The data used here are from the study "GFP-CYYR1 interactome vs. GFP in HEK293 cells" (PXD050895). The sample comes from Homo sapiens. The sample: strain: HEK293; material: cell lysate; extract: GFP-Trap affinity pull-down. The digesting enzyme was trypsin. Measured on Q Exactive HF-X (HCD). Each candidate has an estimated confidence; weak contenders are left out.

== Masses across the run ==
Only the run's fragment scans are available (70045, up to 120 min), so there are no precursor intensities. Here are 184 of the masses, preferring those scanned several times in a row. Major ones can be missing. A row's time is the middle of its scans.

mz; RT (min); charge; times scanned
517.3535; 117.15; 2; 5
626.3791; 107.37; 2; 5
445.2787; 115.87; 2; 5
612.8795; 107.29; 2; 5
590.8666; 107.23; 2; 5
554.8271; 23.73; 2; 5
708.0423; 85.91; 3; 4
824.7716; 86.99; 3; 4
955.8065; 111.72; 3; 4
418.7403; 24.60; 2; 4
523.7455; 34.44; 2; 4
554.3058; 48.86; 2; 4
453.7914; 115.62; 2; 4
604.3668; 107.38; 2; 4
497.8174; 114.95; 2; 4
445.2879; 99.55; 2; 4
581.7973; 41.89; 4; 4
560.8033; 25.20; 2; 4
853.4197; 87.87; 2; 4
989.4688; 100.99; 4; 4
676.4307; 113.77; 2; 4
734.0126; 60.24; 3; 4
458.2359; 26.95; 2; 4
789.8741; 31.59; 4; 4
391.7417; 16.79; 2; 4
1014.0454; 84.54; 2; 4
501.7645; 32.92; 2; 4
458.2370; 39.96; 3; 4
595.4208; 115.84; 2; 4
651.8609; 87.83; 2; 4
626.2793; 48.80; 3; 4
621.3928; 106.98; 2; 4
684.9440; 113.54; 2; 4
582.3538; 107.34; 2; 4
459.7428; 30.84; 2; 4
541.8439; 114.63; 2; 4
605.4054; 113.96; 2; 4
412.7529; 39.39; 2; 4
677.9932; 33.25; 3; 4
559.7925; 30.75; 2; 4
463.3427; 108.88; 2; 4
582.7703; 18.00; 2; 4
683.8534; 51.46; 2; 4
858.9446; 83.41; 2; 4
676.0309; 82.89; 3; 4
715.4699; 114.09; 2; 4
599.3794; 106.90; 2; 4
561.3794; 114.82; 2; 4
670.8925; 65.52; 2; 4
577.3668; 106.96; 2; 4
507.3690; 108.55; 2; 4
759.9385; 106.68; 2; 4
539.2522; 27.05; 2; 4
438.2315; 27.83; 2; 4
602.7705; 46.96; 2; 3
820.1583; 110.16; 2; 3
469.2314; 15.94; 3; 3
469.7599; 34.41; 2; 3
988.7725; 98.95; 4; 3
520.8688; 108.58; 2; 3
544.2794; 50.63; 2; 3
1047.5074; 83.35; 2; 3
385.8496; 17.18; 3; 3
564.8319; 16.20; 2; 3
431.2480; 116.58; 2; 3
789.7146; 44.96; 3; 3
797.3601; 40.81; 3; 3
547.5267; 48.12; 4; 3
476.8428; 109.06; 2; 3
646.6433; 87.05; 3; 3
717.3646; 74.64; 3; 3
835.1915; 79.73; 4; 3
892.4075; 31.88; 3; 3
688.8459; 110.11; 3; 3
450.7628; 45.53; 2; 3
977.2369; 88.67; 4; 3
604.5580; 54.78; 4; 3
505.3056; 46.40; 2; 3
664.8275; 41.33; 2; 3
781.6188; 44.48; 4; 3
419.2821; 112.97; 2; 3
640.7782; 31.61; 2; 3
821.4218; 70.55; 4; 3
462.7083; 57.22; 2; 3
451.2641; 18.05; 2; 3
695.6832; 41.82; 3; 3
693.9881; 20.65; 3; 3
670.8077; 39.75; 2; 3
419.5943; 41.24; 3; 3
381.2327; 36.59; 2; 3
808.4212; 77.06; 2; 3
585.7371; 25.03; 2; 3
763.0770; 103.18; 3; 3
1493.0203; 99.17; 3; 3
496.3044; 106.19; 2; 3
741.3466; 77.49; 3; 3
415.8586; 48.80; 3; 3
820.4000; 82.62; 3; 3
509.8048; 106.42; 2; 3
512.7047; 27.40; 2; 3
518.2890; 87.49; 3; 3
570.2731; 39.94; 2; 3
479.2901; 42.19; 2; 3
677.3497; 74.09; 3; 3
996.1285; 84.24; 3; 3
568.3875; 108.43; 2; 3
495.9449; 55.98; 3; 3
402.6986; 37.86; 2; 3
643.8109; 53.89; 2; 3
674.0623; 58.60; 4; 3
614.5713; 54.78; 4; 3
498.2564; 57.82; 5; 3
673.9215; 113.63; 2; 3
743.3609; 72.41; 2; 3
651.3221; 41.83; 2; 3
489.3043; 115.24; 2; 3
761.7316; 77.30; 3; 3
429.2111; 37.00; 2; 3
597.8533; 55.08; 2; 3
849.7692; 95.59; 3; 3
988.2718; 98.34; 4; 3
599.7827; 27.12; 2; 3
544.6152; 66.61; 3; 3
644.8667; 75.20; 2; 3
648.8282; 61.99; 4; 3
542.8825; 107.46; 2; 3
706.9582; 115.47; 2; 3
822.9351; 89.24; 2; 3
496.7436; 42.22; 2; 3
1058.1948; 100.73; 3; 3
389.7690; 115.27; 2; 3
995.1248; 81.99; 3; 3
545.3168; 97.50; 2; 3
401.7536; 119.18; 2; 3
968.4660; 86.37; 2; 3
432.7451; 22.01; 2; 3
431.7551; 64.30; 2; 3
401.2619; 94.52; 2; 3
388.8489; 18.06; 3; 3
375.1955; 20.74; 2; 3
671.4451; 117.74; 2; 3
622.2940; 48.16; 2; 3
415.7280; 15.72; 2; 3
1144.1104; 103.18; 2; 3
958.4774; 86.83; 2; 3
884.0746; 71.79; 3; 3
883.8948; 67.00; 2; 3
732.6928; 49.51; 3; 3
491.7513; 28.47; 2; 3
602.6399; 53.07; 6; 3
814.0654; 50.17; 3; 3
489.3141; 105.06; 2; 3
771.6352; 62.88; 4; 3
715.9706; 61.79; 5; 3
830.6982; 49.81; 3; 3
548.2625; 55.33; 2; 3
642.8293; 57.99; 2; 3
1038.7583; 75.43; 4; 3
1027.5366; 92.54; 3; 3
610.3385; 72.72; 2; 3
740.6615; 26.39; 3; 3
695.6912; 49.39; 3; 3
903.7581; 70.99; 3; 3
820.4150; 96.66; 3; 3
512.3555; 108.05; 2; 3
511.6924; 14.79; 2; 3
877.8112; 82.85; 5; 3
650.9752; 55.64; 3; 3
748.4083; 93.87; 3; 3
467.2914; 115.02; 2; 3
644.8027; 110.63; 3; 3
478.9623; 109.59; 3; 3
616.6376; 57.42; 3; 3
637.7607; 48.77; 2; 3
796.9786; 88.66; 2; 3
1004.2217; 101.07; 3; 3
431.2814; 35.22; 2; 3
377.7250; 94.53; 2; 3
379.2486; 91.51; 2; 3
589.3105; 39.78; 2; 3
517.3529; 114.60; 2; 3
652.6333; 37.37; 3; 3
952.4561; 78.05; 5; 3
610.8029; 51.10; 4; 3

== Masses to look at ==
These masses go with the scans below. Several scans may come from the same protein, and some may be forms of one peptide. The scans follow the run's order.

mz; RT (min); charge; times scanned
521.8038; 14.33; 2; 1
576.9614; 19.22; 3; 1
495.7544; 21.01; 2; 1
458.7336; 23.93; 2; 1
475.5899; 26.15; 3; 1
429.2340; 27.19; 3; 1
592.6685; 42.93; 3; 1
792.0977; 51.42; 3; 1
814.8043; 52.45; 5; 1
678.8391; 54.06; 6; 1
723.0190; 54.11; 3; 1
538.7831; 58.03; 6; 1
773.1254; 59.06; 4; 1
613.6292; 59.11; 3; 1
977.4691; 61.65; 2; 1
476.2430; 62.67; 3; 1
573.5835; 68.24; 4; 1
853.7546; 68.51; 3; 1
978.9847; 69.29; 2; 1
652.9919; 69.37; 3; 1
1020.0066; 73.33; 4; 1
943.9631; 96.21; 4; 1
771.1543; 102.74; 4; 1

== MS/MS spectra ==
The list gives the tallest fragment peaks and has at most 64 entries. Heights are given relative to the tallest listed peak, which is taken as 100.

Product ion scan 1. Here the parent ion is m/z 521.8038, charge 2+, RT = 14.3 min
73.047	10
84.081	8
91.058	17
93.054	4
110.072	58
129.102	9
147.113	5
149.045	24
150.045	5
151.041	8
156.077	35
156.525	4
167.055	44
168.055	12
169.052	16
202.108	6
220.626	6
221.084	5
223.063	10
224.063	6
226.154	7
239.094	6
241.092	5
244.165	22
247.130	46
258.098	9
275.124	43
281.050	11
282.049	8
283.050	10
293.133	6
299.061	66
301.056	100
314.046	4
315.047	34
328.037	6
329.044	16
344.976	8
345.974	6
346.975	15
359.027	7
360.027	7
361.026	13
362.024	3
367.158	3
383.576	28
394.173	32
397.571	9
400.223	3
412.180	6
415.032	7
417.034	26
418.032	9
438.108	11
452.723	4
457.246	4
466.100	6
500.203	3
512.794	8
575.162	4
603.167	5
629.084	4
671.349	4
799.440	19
Marked peaks:
| m/z | ion |
|---|---|
| 147.113 | y1 |
| 244.165 | y2 |
| 671.349 | b5 |
| 799.440 | b6 |
| 400.223 | b6^2 |
| 129.102 | y1-18 |
| 226.154 | y2-18 |
| 512.794 | parent-18^2 |
| 84.081 | immonium K-17 |
Peptide: REQEKKPK
Match probability: 85%
Protein: Leucine-rich repeat-containing protein 59 (LRRC59, Q96AG4)

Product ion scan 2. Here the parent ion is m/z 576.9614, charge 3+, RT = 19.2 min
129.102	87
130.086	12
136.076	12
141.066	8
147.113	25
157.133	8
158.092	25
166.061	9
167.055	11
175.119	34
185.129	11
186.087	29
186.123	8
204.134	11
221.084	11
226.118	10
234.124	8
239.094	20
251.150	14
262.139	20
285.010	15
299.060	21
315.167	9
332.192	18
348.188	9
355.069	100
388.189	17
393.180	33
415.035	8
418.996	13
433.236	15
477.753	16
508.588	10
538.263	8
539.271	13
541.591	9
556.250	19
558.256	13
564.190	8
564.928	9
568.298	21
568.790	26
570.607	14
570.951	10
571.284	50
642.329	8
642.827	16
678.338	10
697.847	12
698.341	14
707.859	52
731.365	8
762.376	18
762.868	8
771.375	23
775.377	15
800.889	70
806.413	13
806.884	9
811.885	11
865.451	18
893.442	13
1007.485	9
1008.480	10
Marked peaks:
| m/z | ion |
|---|---|
| 175.119 | y1 |
| 775.377 | y7 |
| 388.189 | y7^2 |
| 707.859 | y12^2 |
| 800.889 | y14^2 |
| 186.123 | b2 |
| 315.167 | b3 |
| 477.753 | b8^2 |
| 158.092 | y1-17 |
| 571.284 | parent-17^3 |
Peptide: KGEPEREKPGVESMR
Match probability: 90%
Protein: Nck-associated protein 1 (NCKAP1, Q9Y2A7)
Probably mixed in: RLSYNTASNK (2+, m/z 577.30): y1 147.113, y3 348.188, b7 806.413, b8 893.442, b9 1007.485

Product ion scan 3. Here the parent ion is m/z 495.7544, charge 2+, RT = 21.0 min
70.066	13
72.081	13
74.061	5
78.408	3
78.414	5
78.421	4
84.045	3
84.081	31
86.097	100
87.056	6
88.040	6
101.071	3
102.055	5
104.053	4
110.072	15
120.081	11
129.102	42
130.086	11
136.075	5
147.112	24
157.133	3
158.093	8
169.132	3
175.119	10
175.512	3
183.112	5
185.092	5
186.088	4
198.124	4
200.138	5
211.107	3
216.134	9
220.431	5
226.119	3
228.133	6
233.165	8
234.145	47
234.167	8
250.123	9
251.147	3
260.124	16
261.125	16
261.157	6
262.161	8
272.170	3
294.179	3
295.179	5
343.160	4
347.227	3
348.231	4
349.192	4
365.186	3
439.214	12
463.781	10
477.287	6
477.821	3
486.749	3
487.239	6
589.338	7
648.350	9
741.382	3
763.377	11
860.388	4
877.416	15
Marked peaks:
| m/z | ion |
|---|---|
| 147.112 | y1 |
| 250.123 | y2 |
| 648.350 | y5 |
| 763.377 | y6 |
| 877.416 | y7 |
| 439.214 | y7^2 |
| 228.133 | b2 |
| 343.160 | b3 |
| 741.382 | b6 |
| 129.102 | y1-18 |
| 130.086 | y1-17 |
| 860.388 | y7-17 |
| 211.107 | b2-17 |
| 200.138 | a2 |
| 486.749 | parent-18^2 |
| 487.239 | parent-17^2 |
| 84.045 | immonium E-18 |
| 84.081 | immonium K-17 |
| 86.097 | immonium L/I |
| 87.056 | immonium N |
| 88.040 | immonium D |
| 102.055 | immonium E |
Peptide: INDIRECK
Match probability: 99%
Protein: Nck-associated protein 1 (NCKAP1, Q9Y2A7)

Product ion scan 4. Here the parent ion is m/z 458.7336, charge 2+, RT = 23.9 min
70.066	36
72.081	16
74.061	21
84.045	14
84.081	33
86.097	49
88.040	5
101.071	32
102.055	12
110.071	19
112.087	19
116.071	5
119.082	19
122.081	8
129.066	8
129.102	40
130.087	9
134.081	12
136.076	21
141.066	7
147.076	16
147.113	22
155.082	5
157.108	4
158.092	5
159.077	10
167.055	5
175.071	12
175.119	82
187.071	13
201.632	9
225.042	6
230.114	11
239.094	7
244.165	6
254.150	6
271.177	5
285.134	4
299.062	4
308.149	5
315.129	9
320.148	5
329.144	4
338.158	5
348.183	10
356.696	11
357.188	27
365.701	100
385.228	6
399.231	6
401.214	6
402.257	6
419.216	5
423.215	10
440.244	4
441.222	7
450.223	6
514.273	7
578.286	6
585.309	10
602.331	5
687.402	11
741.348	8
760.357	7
Marked peaks: no ion series assigned
Peptide: no peptide assigned

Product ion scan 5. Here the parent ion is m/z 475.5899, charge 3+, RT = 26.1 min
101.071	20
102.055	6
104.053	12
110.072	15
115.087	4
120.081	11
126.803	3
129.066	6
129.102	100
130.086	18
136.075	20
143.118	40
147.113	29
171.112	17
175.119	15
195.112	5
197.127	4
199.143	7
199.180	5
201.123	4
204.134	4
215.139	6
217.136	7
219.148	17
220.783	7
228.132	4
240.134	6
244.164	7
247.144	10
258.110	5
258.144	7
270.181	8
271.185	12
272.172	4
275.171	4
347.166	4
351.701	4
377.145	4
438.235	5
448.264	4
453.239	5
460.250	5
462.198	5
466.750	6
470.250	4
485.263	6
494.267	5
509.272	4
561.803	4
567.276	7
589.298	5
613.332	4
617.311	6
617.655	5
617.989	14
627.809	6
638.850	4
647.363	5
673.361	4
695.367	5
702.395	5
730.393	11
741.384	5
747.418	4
Marked peaks:
| m/z | ion |
|---|---|
| 147.113 | y1 |
| 275.171 | y2 |
| 438.235 | y3 |
| 567.276 | y4 |
| 695.367 | y5 |
| 647.363 | y10^2 |
| 201.123 | b3^2 |
| 617.311 | b5 |
| 730.393 | b6 |
| 494.267 | b8^2 |
| 129.102 | y1-18 |
| 130.086 | y1-17 |
| 258.144 | y2-17 |
| 638.850 | y10-17^2 |
| 485.263 | b8-18^2 |
| 217.136 | a2 |
| 702.395 | a6 |
| 101.071 | immonium Q |
| 102.055 | immonium E |
| 104.053 | immonium M |
| 136.075 | immonium Y |
Peptide: MLRESLKEYQK
Match probability: 99%
Protein: Nuclear pore complex protein Nup155 (NUP155, O75694)

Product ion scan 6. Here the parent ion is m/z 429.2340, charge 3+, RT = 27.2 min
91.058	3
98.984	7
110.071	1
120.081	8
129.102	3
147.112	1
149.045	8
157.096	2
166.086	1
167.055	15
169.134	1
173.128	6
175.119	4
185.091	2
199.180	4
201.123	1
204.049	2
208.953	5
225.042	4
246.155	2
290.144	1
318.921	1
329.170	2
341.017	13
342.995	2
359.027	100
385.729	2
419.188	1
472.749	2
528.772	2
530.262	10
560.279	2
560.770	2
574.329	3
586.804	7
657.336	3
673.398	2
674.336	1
Marked peaks:
| m/z | ion |
|---|---|
| 175.119 | y1 |
| 290.144 | y2 |
| 419.188 | y3 |
| 472.749 | y7^2 |
| 530.262 | y8^2 |
| 586.804 | y9^2 |
| 199.180 | a2 |
Peptide: LIDRQLQEDR
Match probability: 90%
Protein: Nuclear pore complex protein Nup155 (NUP155, O75694)

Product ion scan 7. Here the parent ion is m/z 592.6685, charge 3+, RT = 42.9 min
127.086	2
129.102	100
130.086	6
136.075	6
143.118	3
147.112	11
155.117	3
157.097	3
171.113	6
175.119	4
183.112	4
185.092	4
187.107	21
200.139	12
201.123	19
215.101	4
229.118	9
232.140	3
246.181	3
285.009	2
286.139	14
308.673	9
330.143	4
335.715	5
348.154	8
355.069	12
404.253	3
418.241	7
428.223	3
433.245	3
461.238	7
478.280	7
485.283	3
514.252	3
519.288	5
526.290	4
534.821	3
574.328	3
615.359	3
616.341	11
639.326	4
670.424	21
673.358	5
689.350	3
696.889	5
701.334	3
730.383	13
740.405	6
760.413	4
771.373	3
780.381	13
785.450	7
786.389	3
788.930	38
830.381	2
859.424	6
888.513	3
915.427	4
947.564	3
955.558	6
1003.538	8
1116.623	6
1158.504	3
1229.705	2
Marked peaks:
| m/z | ion |
|---|---|
| 147.112 | y1 |
| 246.181 | y2 |
| 404.253 | y4 |
| 760.413 | y7 |
| 888.513 | y8 |
| 1003.538 | y9 |
| 1116.623 | y10 |
| 1229.705 | y11 |
| 615.359 | y11^2 |
| 696.889 | y12^2 |
| 740.405 | y13^2 |
| 788.930 | y14^2 |
| 526.290 | y14^3 |
| 200.139 | b2 |
| 129.102 | y1-18 |
| 130.086 | y1-17 |
| 183.112 | b2-17 |
| 330.143 | int. PSY-18 |
| 348.154 | int. PSY |
| 461.238 | int. PSYL |
| 689.350 | int. PSYLID |
| 136.075 | immonium Y |
Peptide: AKPSYLIDKNLESAVK
Match probability: 99%
Protein: Nck-associated protein 1 (NCKAP1, Q9Y2A7)
Probably mixed in: DVGRPNFEEGGPTSVGR (3+, m/z 591.96): y1 175.119, b2 215.101, y2 232.140, y4 418.241, b4 428.223, y5 519.288, y6 616.341, y7 673.358, y8 730.383, b7 786.389, y9 859.424, b8 915.427

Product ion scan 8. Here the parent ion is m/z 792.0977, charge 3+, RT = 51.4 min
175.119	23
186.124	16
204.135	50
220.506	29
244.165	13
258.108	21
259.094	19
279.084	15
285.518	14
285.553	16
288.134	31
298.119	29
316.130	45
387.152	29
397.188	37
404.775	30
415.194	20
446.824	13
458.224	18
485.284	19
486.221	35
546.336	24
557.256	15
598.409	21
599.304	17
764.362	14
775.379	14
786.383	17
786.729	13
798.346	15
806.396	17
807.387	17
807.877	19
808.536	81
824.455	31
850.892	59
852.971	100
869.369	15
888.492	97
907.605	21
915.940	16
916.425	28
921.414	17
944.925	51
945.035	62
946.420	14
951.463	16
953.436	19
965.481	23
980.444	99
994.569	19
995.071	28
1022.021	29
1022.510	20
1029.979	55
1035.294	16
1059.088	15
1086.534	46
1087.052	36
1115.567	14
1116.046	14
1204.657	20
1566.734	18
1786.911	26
Marked peaks:
| m/z | ion |
|---|---|
| 244.165 | y2 |
| 598.409 | y5 |
| 808.536 | y7 |
| 404.775 | y7^2 |
| 907.605 | y8 |
| 824.455 | y14^2 |
| 852.971 | y15^2 |
| 888.492 | y16^2 |
| 945.035 | y17^2 |
| 994.569 | y18^2 |
| 1059.088 | y19^2 |
| 258.108 | b3 |
| 387.152 | b4 |
| 486.221 | b5 |
| 599.304 | b6 |
| 1566.734 | b15 |
| 806.396 | b9-18 |
| 458.224 | a5 |
| 415.194 | int. ERE |
| 995.071 | y18^2 13C |
Peptide: AGEEVIAGPERENDVPLVVRPK
Match probability: 90%
Protein: G-protein coupled receptor-associated sorting protein 2 (GPRASP2, Q96D09)

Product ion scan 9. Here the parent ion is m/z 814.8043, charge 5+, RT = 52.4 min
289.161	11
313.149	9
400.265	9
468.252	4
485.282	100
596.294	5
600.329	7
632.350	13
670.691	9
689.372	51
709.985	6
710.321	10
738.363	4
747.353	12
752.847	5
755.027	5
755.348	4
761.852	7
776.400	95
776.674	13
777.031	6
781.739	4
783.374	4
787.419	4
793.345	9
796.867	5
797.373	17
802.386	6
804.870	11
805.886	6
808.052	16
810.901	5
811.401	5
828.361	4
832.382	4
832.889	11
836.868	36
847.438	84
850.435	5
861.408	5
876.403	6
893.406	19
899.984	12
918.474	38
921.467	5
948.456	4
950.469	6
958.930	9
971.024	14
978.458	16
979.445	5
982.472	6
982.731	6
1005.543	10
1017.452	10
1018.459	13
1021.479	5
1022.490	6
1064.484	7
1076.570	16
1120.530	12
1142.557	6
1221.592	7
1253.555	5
Marked peaks:
| m/z | ion |
|---|---|
| 811.401 | y6 |
| 948.456 | y7 |
| 1142.557 | y9 |
| 793.345 | y13^2 |
| 836.868 | y14^2 |
| 893.406 | y15^2 |
| 958.930 | y16^2 |
| 1064.484 | y18^2 |
| 709.985 | y18^3 |
| 971.024 | b20^2 |
| 1076.570 | b22^2 |
| 600.329 | y5-64 |
| 804.870 | y14-64^2 |
| 828.361 | y14-17^2 |
| 861.408 | y15-64^2 |
| 710.321 | y18^3 13C |
Peptide: AAPQSPSVPKKPGPPVLSSDPNMLSNEEAGHHFEQM(+15.99)LK selected as M+2
Match probability: 60%
Protein: Nuclear pore complex protein Nup155 (NUP155, O75694), if the peptide is right

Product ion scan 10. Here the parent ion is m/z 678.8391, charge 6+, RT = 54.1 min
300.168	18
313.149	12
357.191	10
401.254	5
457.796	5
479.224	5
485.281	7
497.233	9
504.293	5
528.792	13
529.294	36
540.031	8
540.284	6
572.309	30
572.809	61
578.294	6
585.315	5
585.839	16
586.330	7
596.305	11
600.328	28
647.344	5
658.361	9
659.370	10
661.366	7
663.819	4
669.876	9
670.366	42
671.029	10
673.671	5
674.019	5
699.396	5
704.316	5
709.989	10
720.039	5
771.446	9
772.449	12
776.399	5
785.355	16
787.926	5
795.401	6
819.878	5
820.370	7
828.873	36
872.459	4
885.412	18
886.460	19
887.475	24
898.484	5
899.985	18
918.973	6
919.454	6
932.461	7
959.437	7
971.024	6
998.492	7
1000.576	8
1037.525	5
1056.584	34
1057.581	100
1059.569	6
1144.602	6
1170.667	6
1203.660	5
Marked peaks:
| m/z | ion |
|---|---|
| 795.401 | y6 |
| 932.461 | y7 |
| 663.819 | y11^2 |
| 785.355 | y13^2 |
| 828.873 | y14^2 |
| 885.412 | y15^2 |
| 709.989 | y18^3 |
| 971.024 | b20^2 |
| 1170.667 | b12-18 |
| 585.839 | b12-18^2 |
| 586.330 | b12-17^2 |
Peptide: AAPQSPSVPKKPGPPVLSSDPNM(+15.99)LSNEEAGHHFEQMLK
Match probability: 60%
Protein: Nuclear pore complex protein Nup155 (NUP155, O75694), if the peptide is right

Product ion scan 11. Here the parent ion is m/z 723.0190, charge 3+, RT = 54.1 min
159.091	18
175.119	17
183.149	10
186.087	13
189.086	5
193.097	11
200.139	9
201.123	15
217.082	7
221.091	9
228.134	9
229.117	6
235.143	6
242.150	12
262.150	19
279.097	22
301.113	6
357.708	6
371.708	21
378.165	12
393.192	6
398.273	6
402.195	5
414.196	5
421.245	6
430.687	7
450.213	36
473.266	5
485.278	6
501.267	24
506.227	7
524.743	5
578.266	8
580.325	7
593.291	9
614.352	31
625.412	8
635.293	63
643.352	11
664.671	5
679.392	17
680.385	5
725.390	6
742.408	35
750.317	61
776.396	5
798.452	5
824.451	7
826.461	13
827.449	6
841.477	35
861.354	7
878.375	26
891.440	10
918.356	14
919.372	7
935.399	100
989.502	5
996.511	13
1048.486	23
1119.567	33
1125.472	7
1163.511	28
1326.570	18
Marked peaks:
| m/z | ion |
|---|---|
| 175.119 | y1 |
| 262.150 | y2 |
| 393.192 | y3 |
| 450.213 | y4 |
| 578.266 | y5 |
| 635.293 | y6 |
| 750.317 | y7 |
| 878.375 | y8 |
| 935.399 | y9 |
| 1048.486 | y10 |
| 524.743 | y10^2 |
| 1163.511 | y11 |
| 1326.570 | y12 |
| 217.082 | b2 |
| 402.195 | b4 |
| 501.267 | b5 |
| 614.352 | b6 |
| 742.408 | b7 |
| 371.708 | b7^2 |
| 841.477 | b8 |
| 421.245 | b8^2 |
| 1119.567 | b10 |
| 861.354 | y8-17 |
| 430.687 | y8-18^2 |
| 824.451 | b8-17 |
| 189.086 | a2 |
| 186.087 | int. GQ |
| 200.139 | int. QV-28 |
| 201.123 | int. DL-28 |
| 228.134 | int. QV |
| 229.117 | int. DL |
| 242.150 | int. IQ |
| 279.097 | int. YD |
| 301.113 | int. GQD |
| 378.165 | int. VYD |
| 398.273 | int. KGVI |
| 414.196 | int. DLGQ |
| 506.227 | int. QVYD |
Peptide: SEKGVIQVYDLGQDGQGMSR
Match probability: 99%
Protein: Nuclear pore complex protein Nup155 (NUP155, O75694)

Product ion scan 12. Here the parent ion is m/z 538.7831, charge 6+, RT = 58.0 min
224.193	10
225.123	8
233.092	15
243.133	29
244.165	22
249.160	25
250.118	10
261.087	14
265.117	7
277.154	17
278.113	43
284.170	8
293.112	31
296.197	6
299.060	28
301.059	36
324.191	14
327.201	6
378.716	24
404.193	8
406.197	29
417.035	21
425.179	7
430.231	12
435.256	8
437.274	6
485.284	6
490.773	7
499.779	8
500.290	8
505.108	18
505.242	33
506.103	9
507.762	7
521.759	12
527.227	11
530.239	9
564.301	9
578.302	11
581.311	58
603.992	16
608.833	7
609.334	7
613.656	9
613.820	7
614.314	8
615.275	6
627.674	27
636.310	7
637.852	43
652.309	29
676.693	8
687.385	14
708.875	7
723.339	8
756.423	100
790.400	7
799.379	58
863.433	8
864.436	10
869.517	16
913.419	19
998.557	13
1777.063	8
Marked peaks:
| m/z | ion |
|---|---|
| 284.170 | y2 |
| 581.311 | y9^2 |
| 863.433 | y14^2 |
| 613.656 | y15^3 |
| 615.275 | b5 |
| 521.759 | b9^2 |
| 578.302 | b10^2 |
| 613.820 | b11^2 |
| 790.400 | y13-17^2 |
Peptide: AREEEKGIELAYLEQLHGQHEAWLIHK
Match probability: 90%
Protein: Deoxyguanosine kinase, mitochondrial (DGUOK, Q16854)

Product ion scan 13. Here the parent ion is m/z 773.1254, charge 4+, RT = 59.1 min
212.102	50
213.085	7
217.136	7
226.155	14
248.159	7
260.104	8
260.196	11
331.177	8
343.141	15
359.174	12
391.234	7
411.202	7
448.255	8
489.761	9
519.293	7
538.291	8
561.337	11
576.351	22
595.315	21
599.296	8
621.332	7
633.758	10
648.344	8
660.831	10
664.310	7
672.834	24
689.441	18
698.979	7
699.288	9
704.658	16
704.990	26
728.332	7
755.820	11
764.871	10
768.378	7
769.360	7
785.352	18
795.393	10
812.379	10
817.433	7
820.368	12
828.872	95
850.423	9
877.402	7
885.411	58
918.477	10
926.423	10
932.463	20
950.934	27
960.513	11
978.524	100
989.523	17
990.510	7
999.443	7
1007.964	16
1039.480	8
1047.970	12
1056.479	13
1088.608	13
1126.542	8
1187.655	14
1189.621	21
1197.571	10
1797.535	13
Marked peaks:
| m/z | ion |
|---|---|
| 260.196 | y2 |
| 391.234 | y3 |
| 519.293 | y4 |
| 648.344 | y5 |
| 795.393 | y6 |
| 932.463 | y7 |
| 1126.542 | y9 |
| 1197.571 | y10 |
| 599.296 | y10^2 |
| 728.332 | y12^2 |
| 785.352 | y13^2 |
| 828.872 | y14^2 |
| 885.411 | y15^2 |
| 950.934 | y16^2 |
| 1007.964 | y17^2 |
| 1056.479 | y18^2 |
| 704.658 | y18^3 |
| 226.155 | b2 |
| 576.351 | b6 |
| 689.441 | b7 |
| 978.524 | b10 |
| 489.761 | b10^2 |
| 538.291 | b11^2 |
| 1189.621 | b12 |
| 595.315 | b12^2 |
| 660.831 | b13^2 |
| 820.368 | y14-17^2 |
| 999.443 | y17-17^2 |
| 1047.970 | y18-17^2 |
| 960.513 | b10-18 |
| 212.102 | int. PN |
| 213.085 | int. DP |
| 343.141 | int. PNM |
| 448.255 | int. PGPPV |
| 561.337 | int. PGPPVL |
| 704.990 | y18^3 13C |
Peptide: KPGPPVLSSDPNMLSNEEAGHHFEQMLK
Match probability: 99%
Protein: Nuclear pore complex protein Nup155 (NUP155, O75694)
Probably mixed in: AMGVVVATGVNTEIGK (2+, m/z 773.42): b3 260.104, b4 359.174, y8 817.433, y10 989.523, y12 1187.655

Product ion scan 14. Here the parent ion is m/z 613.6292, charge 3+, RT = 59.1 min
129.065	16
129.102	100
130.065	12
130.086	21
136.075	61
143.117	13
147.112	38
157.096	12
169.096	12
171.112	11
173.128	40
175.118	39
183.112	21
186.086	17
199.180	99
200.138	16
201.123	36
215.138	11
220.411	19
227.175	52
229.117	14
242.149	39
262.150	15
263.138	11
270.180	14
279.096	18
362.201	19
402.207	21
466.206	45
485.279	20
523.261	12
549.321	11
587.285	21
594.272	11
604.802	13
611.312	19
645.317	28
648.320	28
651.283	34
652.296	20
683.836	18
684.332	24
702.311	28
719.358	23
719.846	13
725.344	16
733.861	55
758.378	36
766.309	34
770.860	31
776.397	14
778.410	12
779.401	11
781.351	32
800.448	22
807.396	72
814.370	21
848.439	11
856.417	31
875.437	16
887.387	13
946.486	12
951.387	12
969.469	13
Marked peaks:
| m/z | ion |
|---|---|
| 175.118 | y1 |
| 262.150 | y2 |
| 466.206 | y4 |
| 594.272 | y5 |
| 651.283 | y6 |
| 766.309 | y7 |
| 951.387 | y9 |
| 157.096 | b2 |
| 270.180 | b3 |
| 402.207 | y4-64 |
| 587.285 | y6-64 |
| 702.311 | y7-64 |
| 758.378 | b7-17 |
| 129.102 | a2 |
| 136.075 | immonium Y |
Peptide: GVIQVYDLGQDGQGM(+15.99)SR
Match probability: 99%
Protein: Nuclear pore complex protein Nup155 (NUP155, O75694)

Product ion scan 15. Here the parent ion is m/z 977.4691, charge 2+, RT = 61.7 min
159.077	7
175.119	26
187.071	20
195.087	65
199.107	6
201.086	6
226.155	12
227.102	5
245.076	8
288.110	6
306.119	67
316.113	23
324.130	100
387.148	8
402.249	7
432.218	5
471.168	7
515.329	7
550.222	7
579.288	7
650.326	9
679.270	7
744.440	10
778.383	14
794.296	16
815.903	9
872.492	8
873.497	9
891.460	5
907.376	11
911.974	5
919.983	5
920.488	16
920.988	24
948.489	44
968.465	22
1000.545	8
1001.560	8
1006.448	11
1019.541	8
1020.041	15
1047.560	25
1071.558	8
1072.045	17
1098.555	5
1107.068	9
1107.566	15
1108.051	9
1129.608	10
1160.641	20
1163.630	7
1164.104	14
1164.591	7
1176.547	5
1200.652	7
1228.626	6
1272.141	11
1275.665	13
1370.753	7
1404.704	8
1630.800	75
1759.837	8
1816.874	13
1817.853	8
Marked peaks:
| m/z | ion |
|---|---|
| 175.119 | y1 |
| 432.218 | y3 |
| 579.288 | y4 |
| 650.326 | y5 |
| 778.383 | y6 |
| 891.460 | y7 |
| 948.489 | y8 |
| 1047.560 | y9 |
| 1160.641 | y10 |
| 1275.665 | y11 |
| 1404.704 | y12 |
| 1630.800 | y14 |
| 815.903 | y14^2 |
| 1759.837 | y15 |
| 1816.874 | y16 |
| 195.087 | b2 |
| 324.130 | b3 |
| 550.222 | b5 |
| 679.270 | b6 |
| 794.296 | b7 |
| 907.376 | b8 |
| 1006.448 | b9 |
| 1176.547 | b11 |
| 306.119 | b3-18 |
| 968.465 | parent-18^2 |
| 199.107 | int. EP-28 |
| 227.102 | int. EP |
| 245.076 | int. ED |
| 471.168 | int. PEED |
Peptide: HGEPEEDIVGLQAFQER
Match probability: 99%
Protein: Nuclear pore complex protein Nup155 (NUP155, O75694)
Probably mixed in: ADEASELACPTPKEDGLAQQQTQLNLR (3+, m/z 976.14): b2 187.071, b3 316.113, b4 387.148, y4 515.329, y6 744.440, y7 872.492, y8 1000.545

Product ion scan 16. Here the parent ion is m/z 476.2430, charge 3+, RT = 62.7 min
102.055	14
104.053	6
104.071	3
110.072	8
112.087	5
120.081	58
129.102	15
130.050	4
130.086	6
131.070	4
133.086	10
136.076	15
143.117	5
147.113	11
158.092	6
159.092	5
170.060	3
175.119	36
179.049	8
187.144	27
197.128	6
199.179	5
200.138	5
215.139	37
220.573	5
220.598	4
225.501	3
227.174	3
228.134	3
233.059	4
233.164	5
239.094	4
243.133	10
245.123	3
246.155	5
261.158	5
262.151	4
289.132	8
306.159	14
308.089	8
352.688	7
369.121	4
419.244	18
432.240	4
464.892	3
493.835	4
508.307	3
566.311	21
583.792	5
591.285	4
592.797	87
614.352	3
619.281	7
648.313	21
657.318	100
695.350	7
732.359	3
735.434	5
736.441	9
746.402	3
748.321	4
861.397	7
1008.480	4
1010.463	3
Marked peaks:
| m/z | ion |
|---|---|
| 175.119 | y1 |
| 306.159 | y2 |
| 419.244 | y3 |
| 566.311 | y4 |
| 695.350 | y5 |
| 592.797 | y9^2 |
| 657.318 | y10^2 |
| 243.133 | b2 |
| 732.359 | b6 |
| 1008.480 | b8 |
| 158.092 | y1-17 |
| 289.132 | y2-17 |
| 583.792 | y9-18^2 |
| 648.313 | y10-18^2 |
| 215.139 | a2 |
| 233.164 | int. FL-28 |
| 261.158 | int. FL |
| 102.055 | immonium E |
| 104.053 | immonium M |
| 112.087 | immonium R-17 |
| 120.081 | immonium F |
Peptide: LEGREFEFLMR
Match probability: 99%
Protein: Forkhead box protein K1 (FOXK1, P85037)

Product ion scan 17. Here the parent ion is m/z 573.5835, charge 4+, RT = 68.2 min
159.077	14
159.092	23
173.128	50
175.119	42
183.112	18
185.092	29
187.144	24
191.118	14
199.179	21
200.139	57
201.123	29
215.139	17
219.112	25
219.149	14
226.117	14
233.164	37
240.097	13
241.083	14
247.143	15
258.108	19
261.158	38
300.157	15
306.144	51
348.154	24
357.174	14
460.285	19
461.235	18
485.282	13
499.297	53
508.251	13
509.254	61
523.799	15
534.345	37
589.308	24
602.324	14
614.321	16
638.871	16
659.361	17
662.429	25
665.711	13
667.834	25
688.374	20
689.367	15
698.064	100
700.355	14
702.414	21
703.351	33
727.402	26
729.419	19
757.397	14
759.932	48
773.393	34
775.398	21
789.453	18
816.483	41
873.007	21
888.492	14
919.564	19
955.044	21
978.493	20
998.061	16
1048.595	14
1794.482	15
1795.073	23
Relative to scan 7, the neutral mass is about 515.32 Da heavier. Recurring here: that scan's b2. Shifted by that mass, divided by the ion's charge: scan 7's y1 to 662.429 (y5 here), y4 to 919.564 (y8 here), y11^2 to 873.007 (y15^2 here), y13^2 to 998.061 (y17^2 here), y14^3 to 698.064 (y18^3 here).
Marked peaks:
| m/z | ion |
|---|---|
| 175.119 | y1 |
| 534.345 | y4 |
| 662.429 | y5 |
| 919.564 | y8 |
| 460.285 | y8^2 |
| 1048.595 | y9 |
| 702.414 | y12^2 |
| 759.932 | y13^2 |
| 816.483 | y14^2 |
| 873.007 | y15^2 |
| 998.061 | y17^2 |
| 665.711 | y17^3 |
| 698.064 | y18^3 |
| 523.799 | y18^4 |
| 200.139 | b2 |
| 888.492 | b8 |
| 183.112 | b2-17 |
| 757.397 | b14-17^2 |
| 348.154 | int. PSY |
| 357.174 | int. NLE |
| 461.235 | int. PSYL |
Peptide: AKPSYLIDKNLESAVKFIVR
Match probability: 99%
Protein: Nck-associated protein 1 (NCKAP1, Q9Y2A7)

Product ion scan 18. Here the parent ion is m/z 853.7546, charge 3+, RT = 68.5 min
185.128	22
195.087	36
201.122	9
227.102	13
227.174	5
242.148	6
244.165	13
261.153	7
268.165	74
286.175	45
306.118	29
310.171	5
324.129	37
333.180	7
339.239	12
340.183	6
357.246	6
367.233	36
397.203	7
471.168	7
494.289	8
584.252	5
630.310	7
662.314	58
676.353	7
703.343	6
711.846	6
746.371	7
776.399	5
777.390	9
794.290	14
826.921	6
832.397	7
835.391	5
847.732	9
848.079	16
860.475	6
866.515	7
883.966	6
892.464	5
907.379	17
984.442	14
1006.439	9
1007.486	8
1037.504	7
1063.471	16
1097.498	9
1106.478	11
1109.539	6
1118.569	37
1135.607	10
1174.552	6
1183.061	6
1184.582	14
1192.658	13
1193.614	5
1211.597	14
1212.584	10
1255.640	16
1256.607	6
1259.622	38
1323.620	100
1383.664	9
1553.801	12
Against scan 15, the neutral mass is about 605.32 Da heavier. Shared peaks include scan 15's b2, b3, b7, b8 and b9. Shifted by that mass, divided by the ion's charge: that scan's y5 to 1255.640 (y10 here), y8 to 1553.801 (y13 here), y14^2 to 1118.569 (y19^2 here).
Marked peaks:
| m/z | ion |
|---|---|
| 310.171 | y2 |
| 397.203 | y3 |
| 1255.640 | y10 |
| 1553.801 | y13 |
| 1118.569 | y19^2 |
| 1211.597 | y21^2 |
| 195.087 | b2 |
| 324.129 | b3 |
| 794.290 | b7 |
| 907.379 | b8 |
| 1006.439 | b9 |
| 1063.471 | b10 |
| 892.464 | y7-17 |
| 1109.539 | y19-18^2 |
| 1174.552 | y20-17^2 |
| 306.118 | b3-18 |
| 848.079 | parent-17^3 |
| 471.168 | int. PEED |
| 584.252 | int. PEEDI |
Peptide: HGEPEEDIVGLQAFQERLNSYK
Match probability: 90%
Protein: Nuclear pore complex protein Nup155 (NUP155, O75694)

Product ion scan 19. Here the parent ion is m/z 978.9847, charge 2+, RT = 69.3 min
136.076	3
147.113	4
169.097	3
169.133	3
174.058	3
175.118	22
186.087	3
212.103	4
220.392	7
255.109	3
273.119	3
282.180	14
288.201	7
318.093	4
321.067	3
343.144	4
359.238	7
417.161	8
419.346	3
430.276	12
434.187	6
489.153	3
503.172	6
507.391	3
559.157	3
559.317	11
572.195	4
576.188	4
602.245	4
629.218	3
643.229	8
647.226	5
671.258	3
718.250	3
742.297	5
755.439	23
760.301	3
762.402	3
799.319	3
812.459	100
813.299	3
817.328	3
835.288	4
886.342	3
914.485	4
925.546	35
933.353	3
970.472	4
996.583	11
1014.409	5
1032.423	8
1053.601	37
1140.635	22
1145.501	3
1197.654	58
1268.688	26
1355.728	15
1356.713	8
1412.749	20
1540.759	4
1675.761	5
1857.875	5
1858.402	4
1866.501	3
Marked peaks:
| m/z | ion |
|---|---|
| 175.118 | y1 |
| 288.201 | y2 |
| 359.238 | y3 |
| 430.276 | y4 |
| 559.317 | y5 |
| 136.076 | immonium Y |
Peptide: KMMHYFSQRTSEAAIR selected as M+1
Match probability: 80%

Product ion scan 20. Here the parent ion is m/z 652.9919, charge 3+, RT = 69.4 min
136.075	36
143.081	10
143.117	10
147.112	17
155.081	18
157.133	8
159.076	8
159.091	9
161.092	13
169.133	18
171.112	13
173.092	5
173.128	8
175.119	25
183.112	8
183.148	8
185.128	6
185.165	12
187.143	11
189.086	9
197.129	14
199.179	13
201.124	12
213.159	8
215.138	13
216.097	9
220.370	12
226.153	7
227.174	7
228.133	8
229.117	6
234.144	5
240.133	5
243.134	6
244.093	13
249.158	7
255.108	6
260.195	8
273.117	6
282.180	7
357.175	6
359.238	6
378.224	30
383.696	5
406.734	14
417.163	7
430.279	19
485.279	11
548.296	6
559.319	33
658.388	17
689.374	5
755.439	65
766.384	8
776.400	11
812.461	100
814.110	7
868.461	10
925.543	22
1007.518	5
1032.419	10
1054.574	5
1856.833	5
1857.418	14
Marked peaks:
| m/z | ion |
|---|---|
| 147.112 | y1 |
| 260.195 | y2 |
| 187.143 | y3^2 |
| 357.175 | b3 |
| 1032.419 | b10 |
| 136.075 | immonium Y |
Peptide: LQDEEASMGASYSKSLIK
Match probability: 90%
Protein: Fanconi anemia group D2 protein (FANCD2, Q9BXW9)

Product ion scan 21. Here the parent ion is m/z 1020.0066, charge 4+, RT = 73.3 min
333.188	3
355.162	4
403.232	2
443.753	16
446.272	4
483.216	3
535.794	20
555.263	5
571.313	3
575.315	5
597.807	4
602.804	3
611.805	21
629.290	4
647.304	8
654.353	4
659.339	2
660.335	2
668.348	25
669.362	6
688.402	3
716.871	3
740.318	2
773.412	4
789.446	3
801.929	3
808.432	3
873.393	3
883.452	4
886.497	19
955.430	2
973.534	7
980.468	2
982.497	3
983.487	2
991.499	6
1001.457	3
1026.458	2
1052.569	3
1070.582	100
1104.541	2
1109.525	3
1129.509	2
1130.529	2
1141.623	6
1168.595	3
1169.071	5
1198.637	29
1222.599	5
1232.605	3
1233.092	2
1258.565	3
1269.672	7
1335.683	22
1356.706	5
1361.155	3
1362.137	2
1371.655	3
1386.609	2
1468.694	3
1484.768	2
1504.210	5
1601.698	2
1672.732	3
Marked peaks:
| m/z | ion |
|---|---|
| 333.188 | y3 |
| 446.272 | y4 |
| 575.315 | y5 |
| 688.402 | y6 |
| 789.446 | y7 |
| 886.497 | y8 |
| 443.753 | y8^2 |
| 973.534 | y9 |
| 1070.582 | y10 |
| 535.794 | y10^2 |
| 1141.623 | y11 |
| 571.313 | y11^2 |
| 1198.637 | y12 |
| 1269.672 | y13 |
| 1356.706 | y14 |
| 1484.768 | y16 |
| 1371.655 | y27^2 |
| 808.432 | b8 |
| 980.468 | b10 |
| 1109.525 | b11 |
| 555.263 | b11^2 |
| 1222.599 | b12 |
| 611.805 | b12^2 |
| 1335.683 | b13 |
| 668.348 | b13^2 |
| 716.871 | b14^2 |
| 773.412 | b15^2 |
| 801.929 | b16^2 |
| 883.452 | b17^2 |
| 991.499 | b19^2 |
| 1104.541 | b21^2 |
| 1232.605 | b23^2 |
| 1361.155 | b26^2 |
| 1468.694 | b29^2 |
| 1504.210 | b30^2 |
| 1130.529 | b34^3 |
| 1052.569 | y10-18 |
| 602.804 | b12-18^2 |
| 659.339 | b13-18^2 |
| 982.497 | b19-18^2 |
| 355.162 | int. PEQ |
| 483.216 | int. PEQQ |
| 647.304 | int. PLGYSE |
Peptide: GVHKEGSLGDELLPLGYSEPEQQEGASAGAPSPTLELASR
Match probability: 99%
Protein: BTB/POZ domain-containing protein KCTD12 (KCTD12, Q96CX2)

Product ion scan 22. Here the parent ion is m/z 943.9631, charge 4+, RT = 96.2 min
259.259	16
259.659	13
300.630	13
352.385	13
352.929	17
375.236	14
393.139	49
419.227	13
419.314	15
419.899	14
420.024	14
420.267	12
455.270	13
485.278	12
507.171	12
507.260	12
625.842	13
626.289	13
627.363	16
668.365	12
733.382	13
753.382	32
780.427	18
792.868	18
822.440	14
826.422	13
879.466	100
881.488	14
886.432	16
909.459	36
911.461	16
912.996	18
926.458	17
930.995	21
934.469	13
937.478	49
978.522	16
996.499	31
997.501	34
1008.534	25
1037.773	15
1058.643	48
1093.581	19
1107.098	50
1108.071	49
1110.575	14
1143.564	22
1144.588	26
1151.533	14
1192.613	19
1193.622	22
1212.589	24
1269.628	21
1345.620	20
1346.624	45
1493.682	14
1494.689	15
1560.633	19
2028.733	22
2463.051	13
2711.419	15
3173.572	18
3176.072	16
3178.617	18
Marked peaks:
| m/z | ion |
|---|---|
| 375.236 | y3 |
| 822.440 | y7 |
| 879.466 | y8 |
| 978.522 | y9 |
| 1107.098 | y20^2 |
| 1560.633 | b20 |
Peptide: GLPNGGGGGGGSGSSSSSAEPPLFPDIVELNVGGQVYVTR
Match probability: 60%
Protein: BTB/POZ domain-containing protein KCTD12 (KCTD12, Q96CX2), if the peptide is right

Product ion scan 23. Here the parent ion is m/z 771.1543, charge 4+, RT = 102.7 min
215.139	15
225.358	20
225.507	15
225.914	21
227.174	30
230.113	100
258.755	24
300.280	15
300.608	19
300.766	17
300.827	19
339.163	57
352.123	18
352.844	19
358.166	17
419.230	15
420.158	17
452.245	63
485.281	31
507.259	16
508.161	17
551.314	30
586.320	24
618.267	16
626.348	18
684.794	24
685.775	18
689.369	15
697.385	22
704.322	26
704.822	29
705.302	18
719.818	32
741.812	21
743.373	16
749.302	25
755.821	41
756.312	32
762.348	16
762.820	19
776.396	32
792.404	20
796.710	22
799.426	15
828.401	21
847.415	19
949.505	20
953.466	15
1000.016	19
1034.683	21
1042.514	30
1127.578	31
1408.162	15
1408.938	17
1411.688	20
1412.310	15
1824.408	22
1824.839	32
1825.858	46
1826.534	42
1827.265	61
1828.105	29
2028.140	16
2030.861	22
Marked peaks:
| m/z | ion |
|---|---|
| 799.426 | y14^2 |
| 949.505 | y18^2 |
| 1000.016 | y19^2 |
| 1127.578 | y22^2 |
| 626.348 | b7 |
| 697.385 | b8 |
Peptide: PSSLLGAAMPASTSAAALQEALENAGRLIDR
Match probability: 60%
Protein: Nuclear pore complex protein Nup155 (NUP155, O75694), if the peptide is right

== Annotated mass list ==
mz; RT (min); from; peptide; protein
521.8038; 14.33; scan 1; REQEKKPK; LRRC59
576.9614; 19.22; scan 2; KGEPEREKPGVESMR; NCKAP1
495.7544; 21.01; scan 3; INDIRECK; NCKAP1
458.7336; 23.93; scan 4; not assigned; -
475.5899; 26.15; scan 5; MLRESLKEYQK; NUP155
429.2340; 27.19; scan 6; LIDRQLQEDR; NUP155
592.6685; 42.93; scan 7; AKPSYLIDKNLESAVK; NCKAP1
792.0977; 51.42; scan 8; AGEEVIAGPERENDVPLVVRPK; GPRASP2
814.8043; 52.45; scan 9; AAPQSPSVPKKPGPPVLSSDPNMLSNEEAGHHFEQM(+15.99)LK selected as M+2 (uncertain); NUP155, if the peptide is right
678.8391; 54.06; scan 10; AAPQSPSVPKKPGPPVLSSDPNM(+15.99)LSNEEAGHHFEQMLK (uncertain); NUP155, if the peptide is right
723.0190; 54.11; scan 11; SEKGVIQVYDLGQDGQGMSR; NUP155
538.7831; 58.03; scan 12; AREEEKGIELAYLEQLHGQHEAWLIHK; DGUOK
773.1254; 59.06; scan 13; KPGPPVLSSDPNMLSNEEAGHHFEQMLK; NUP155
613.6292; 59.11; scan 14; GVIQVYDLGQDGQGM(+15.99)SR; NUP155
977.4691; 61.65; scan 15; HGEPEEDIVGLQAFQER; NUP155
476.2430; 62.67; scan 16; LEGREFEFLMR; FOXK1
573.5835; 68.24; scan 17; AKPSYLIDKNLESAVKFIVR; NCKAP1
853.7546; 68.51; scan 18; HGEPEEDIVGLQAFQERLNSYK; NUP155
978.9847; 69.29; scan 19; KMMHYFSQRTSEAAIR selected as M+1 (uncertain); -
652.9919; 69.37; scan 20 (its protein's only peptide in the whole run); LQDEEASMGASYSKSLIK; FANCD2 (rests on one peptide)
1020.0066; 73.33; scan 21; GVHKEGSLGDELLPLGYSEPEQQEGASAGAPSPTLELASR; KCTD12
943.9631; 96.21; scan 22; GLPNGGGGGGGSGSSSSSAEPPLFPDIVELNVGGQVYVTR (uncertain); KCTD12, if the peptide is right
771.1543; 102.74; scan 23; PSSLLGAAMPASTSAAALQEALENAGRLIDR (uncertain); NUP155, if the peptide is right

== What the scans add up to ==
- Scans 2, 3, 7 and 17: 4 peptides of Nck-associated protein 1 (NCKAP1, Q9Y2A7). These scans cover residues 43-62, 321-328 and 652-666 of its 1128 residues.
- Scans 5, 6, 11, 13, 14, 15 and 18: 7 peptides of Nuclear pore complex protein Nup155 (NUP155, O75694). These scans cover residues 29-38, 295-314, 896-906, 952-973 and 998-1025 of its 1391 residues. Scans 9, 10 and 23 may belong here too.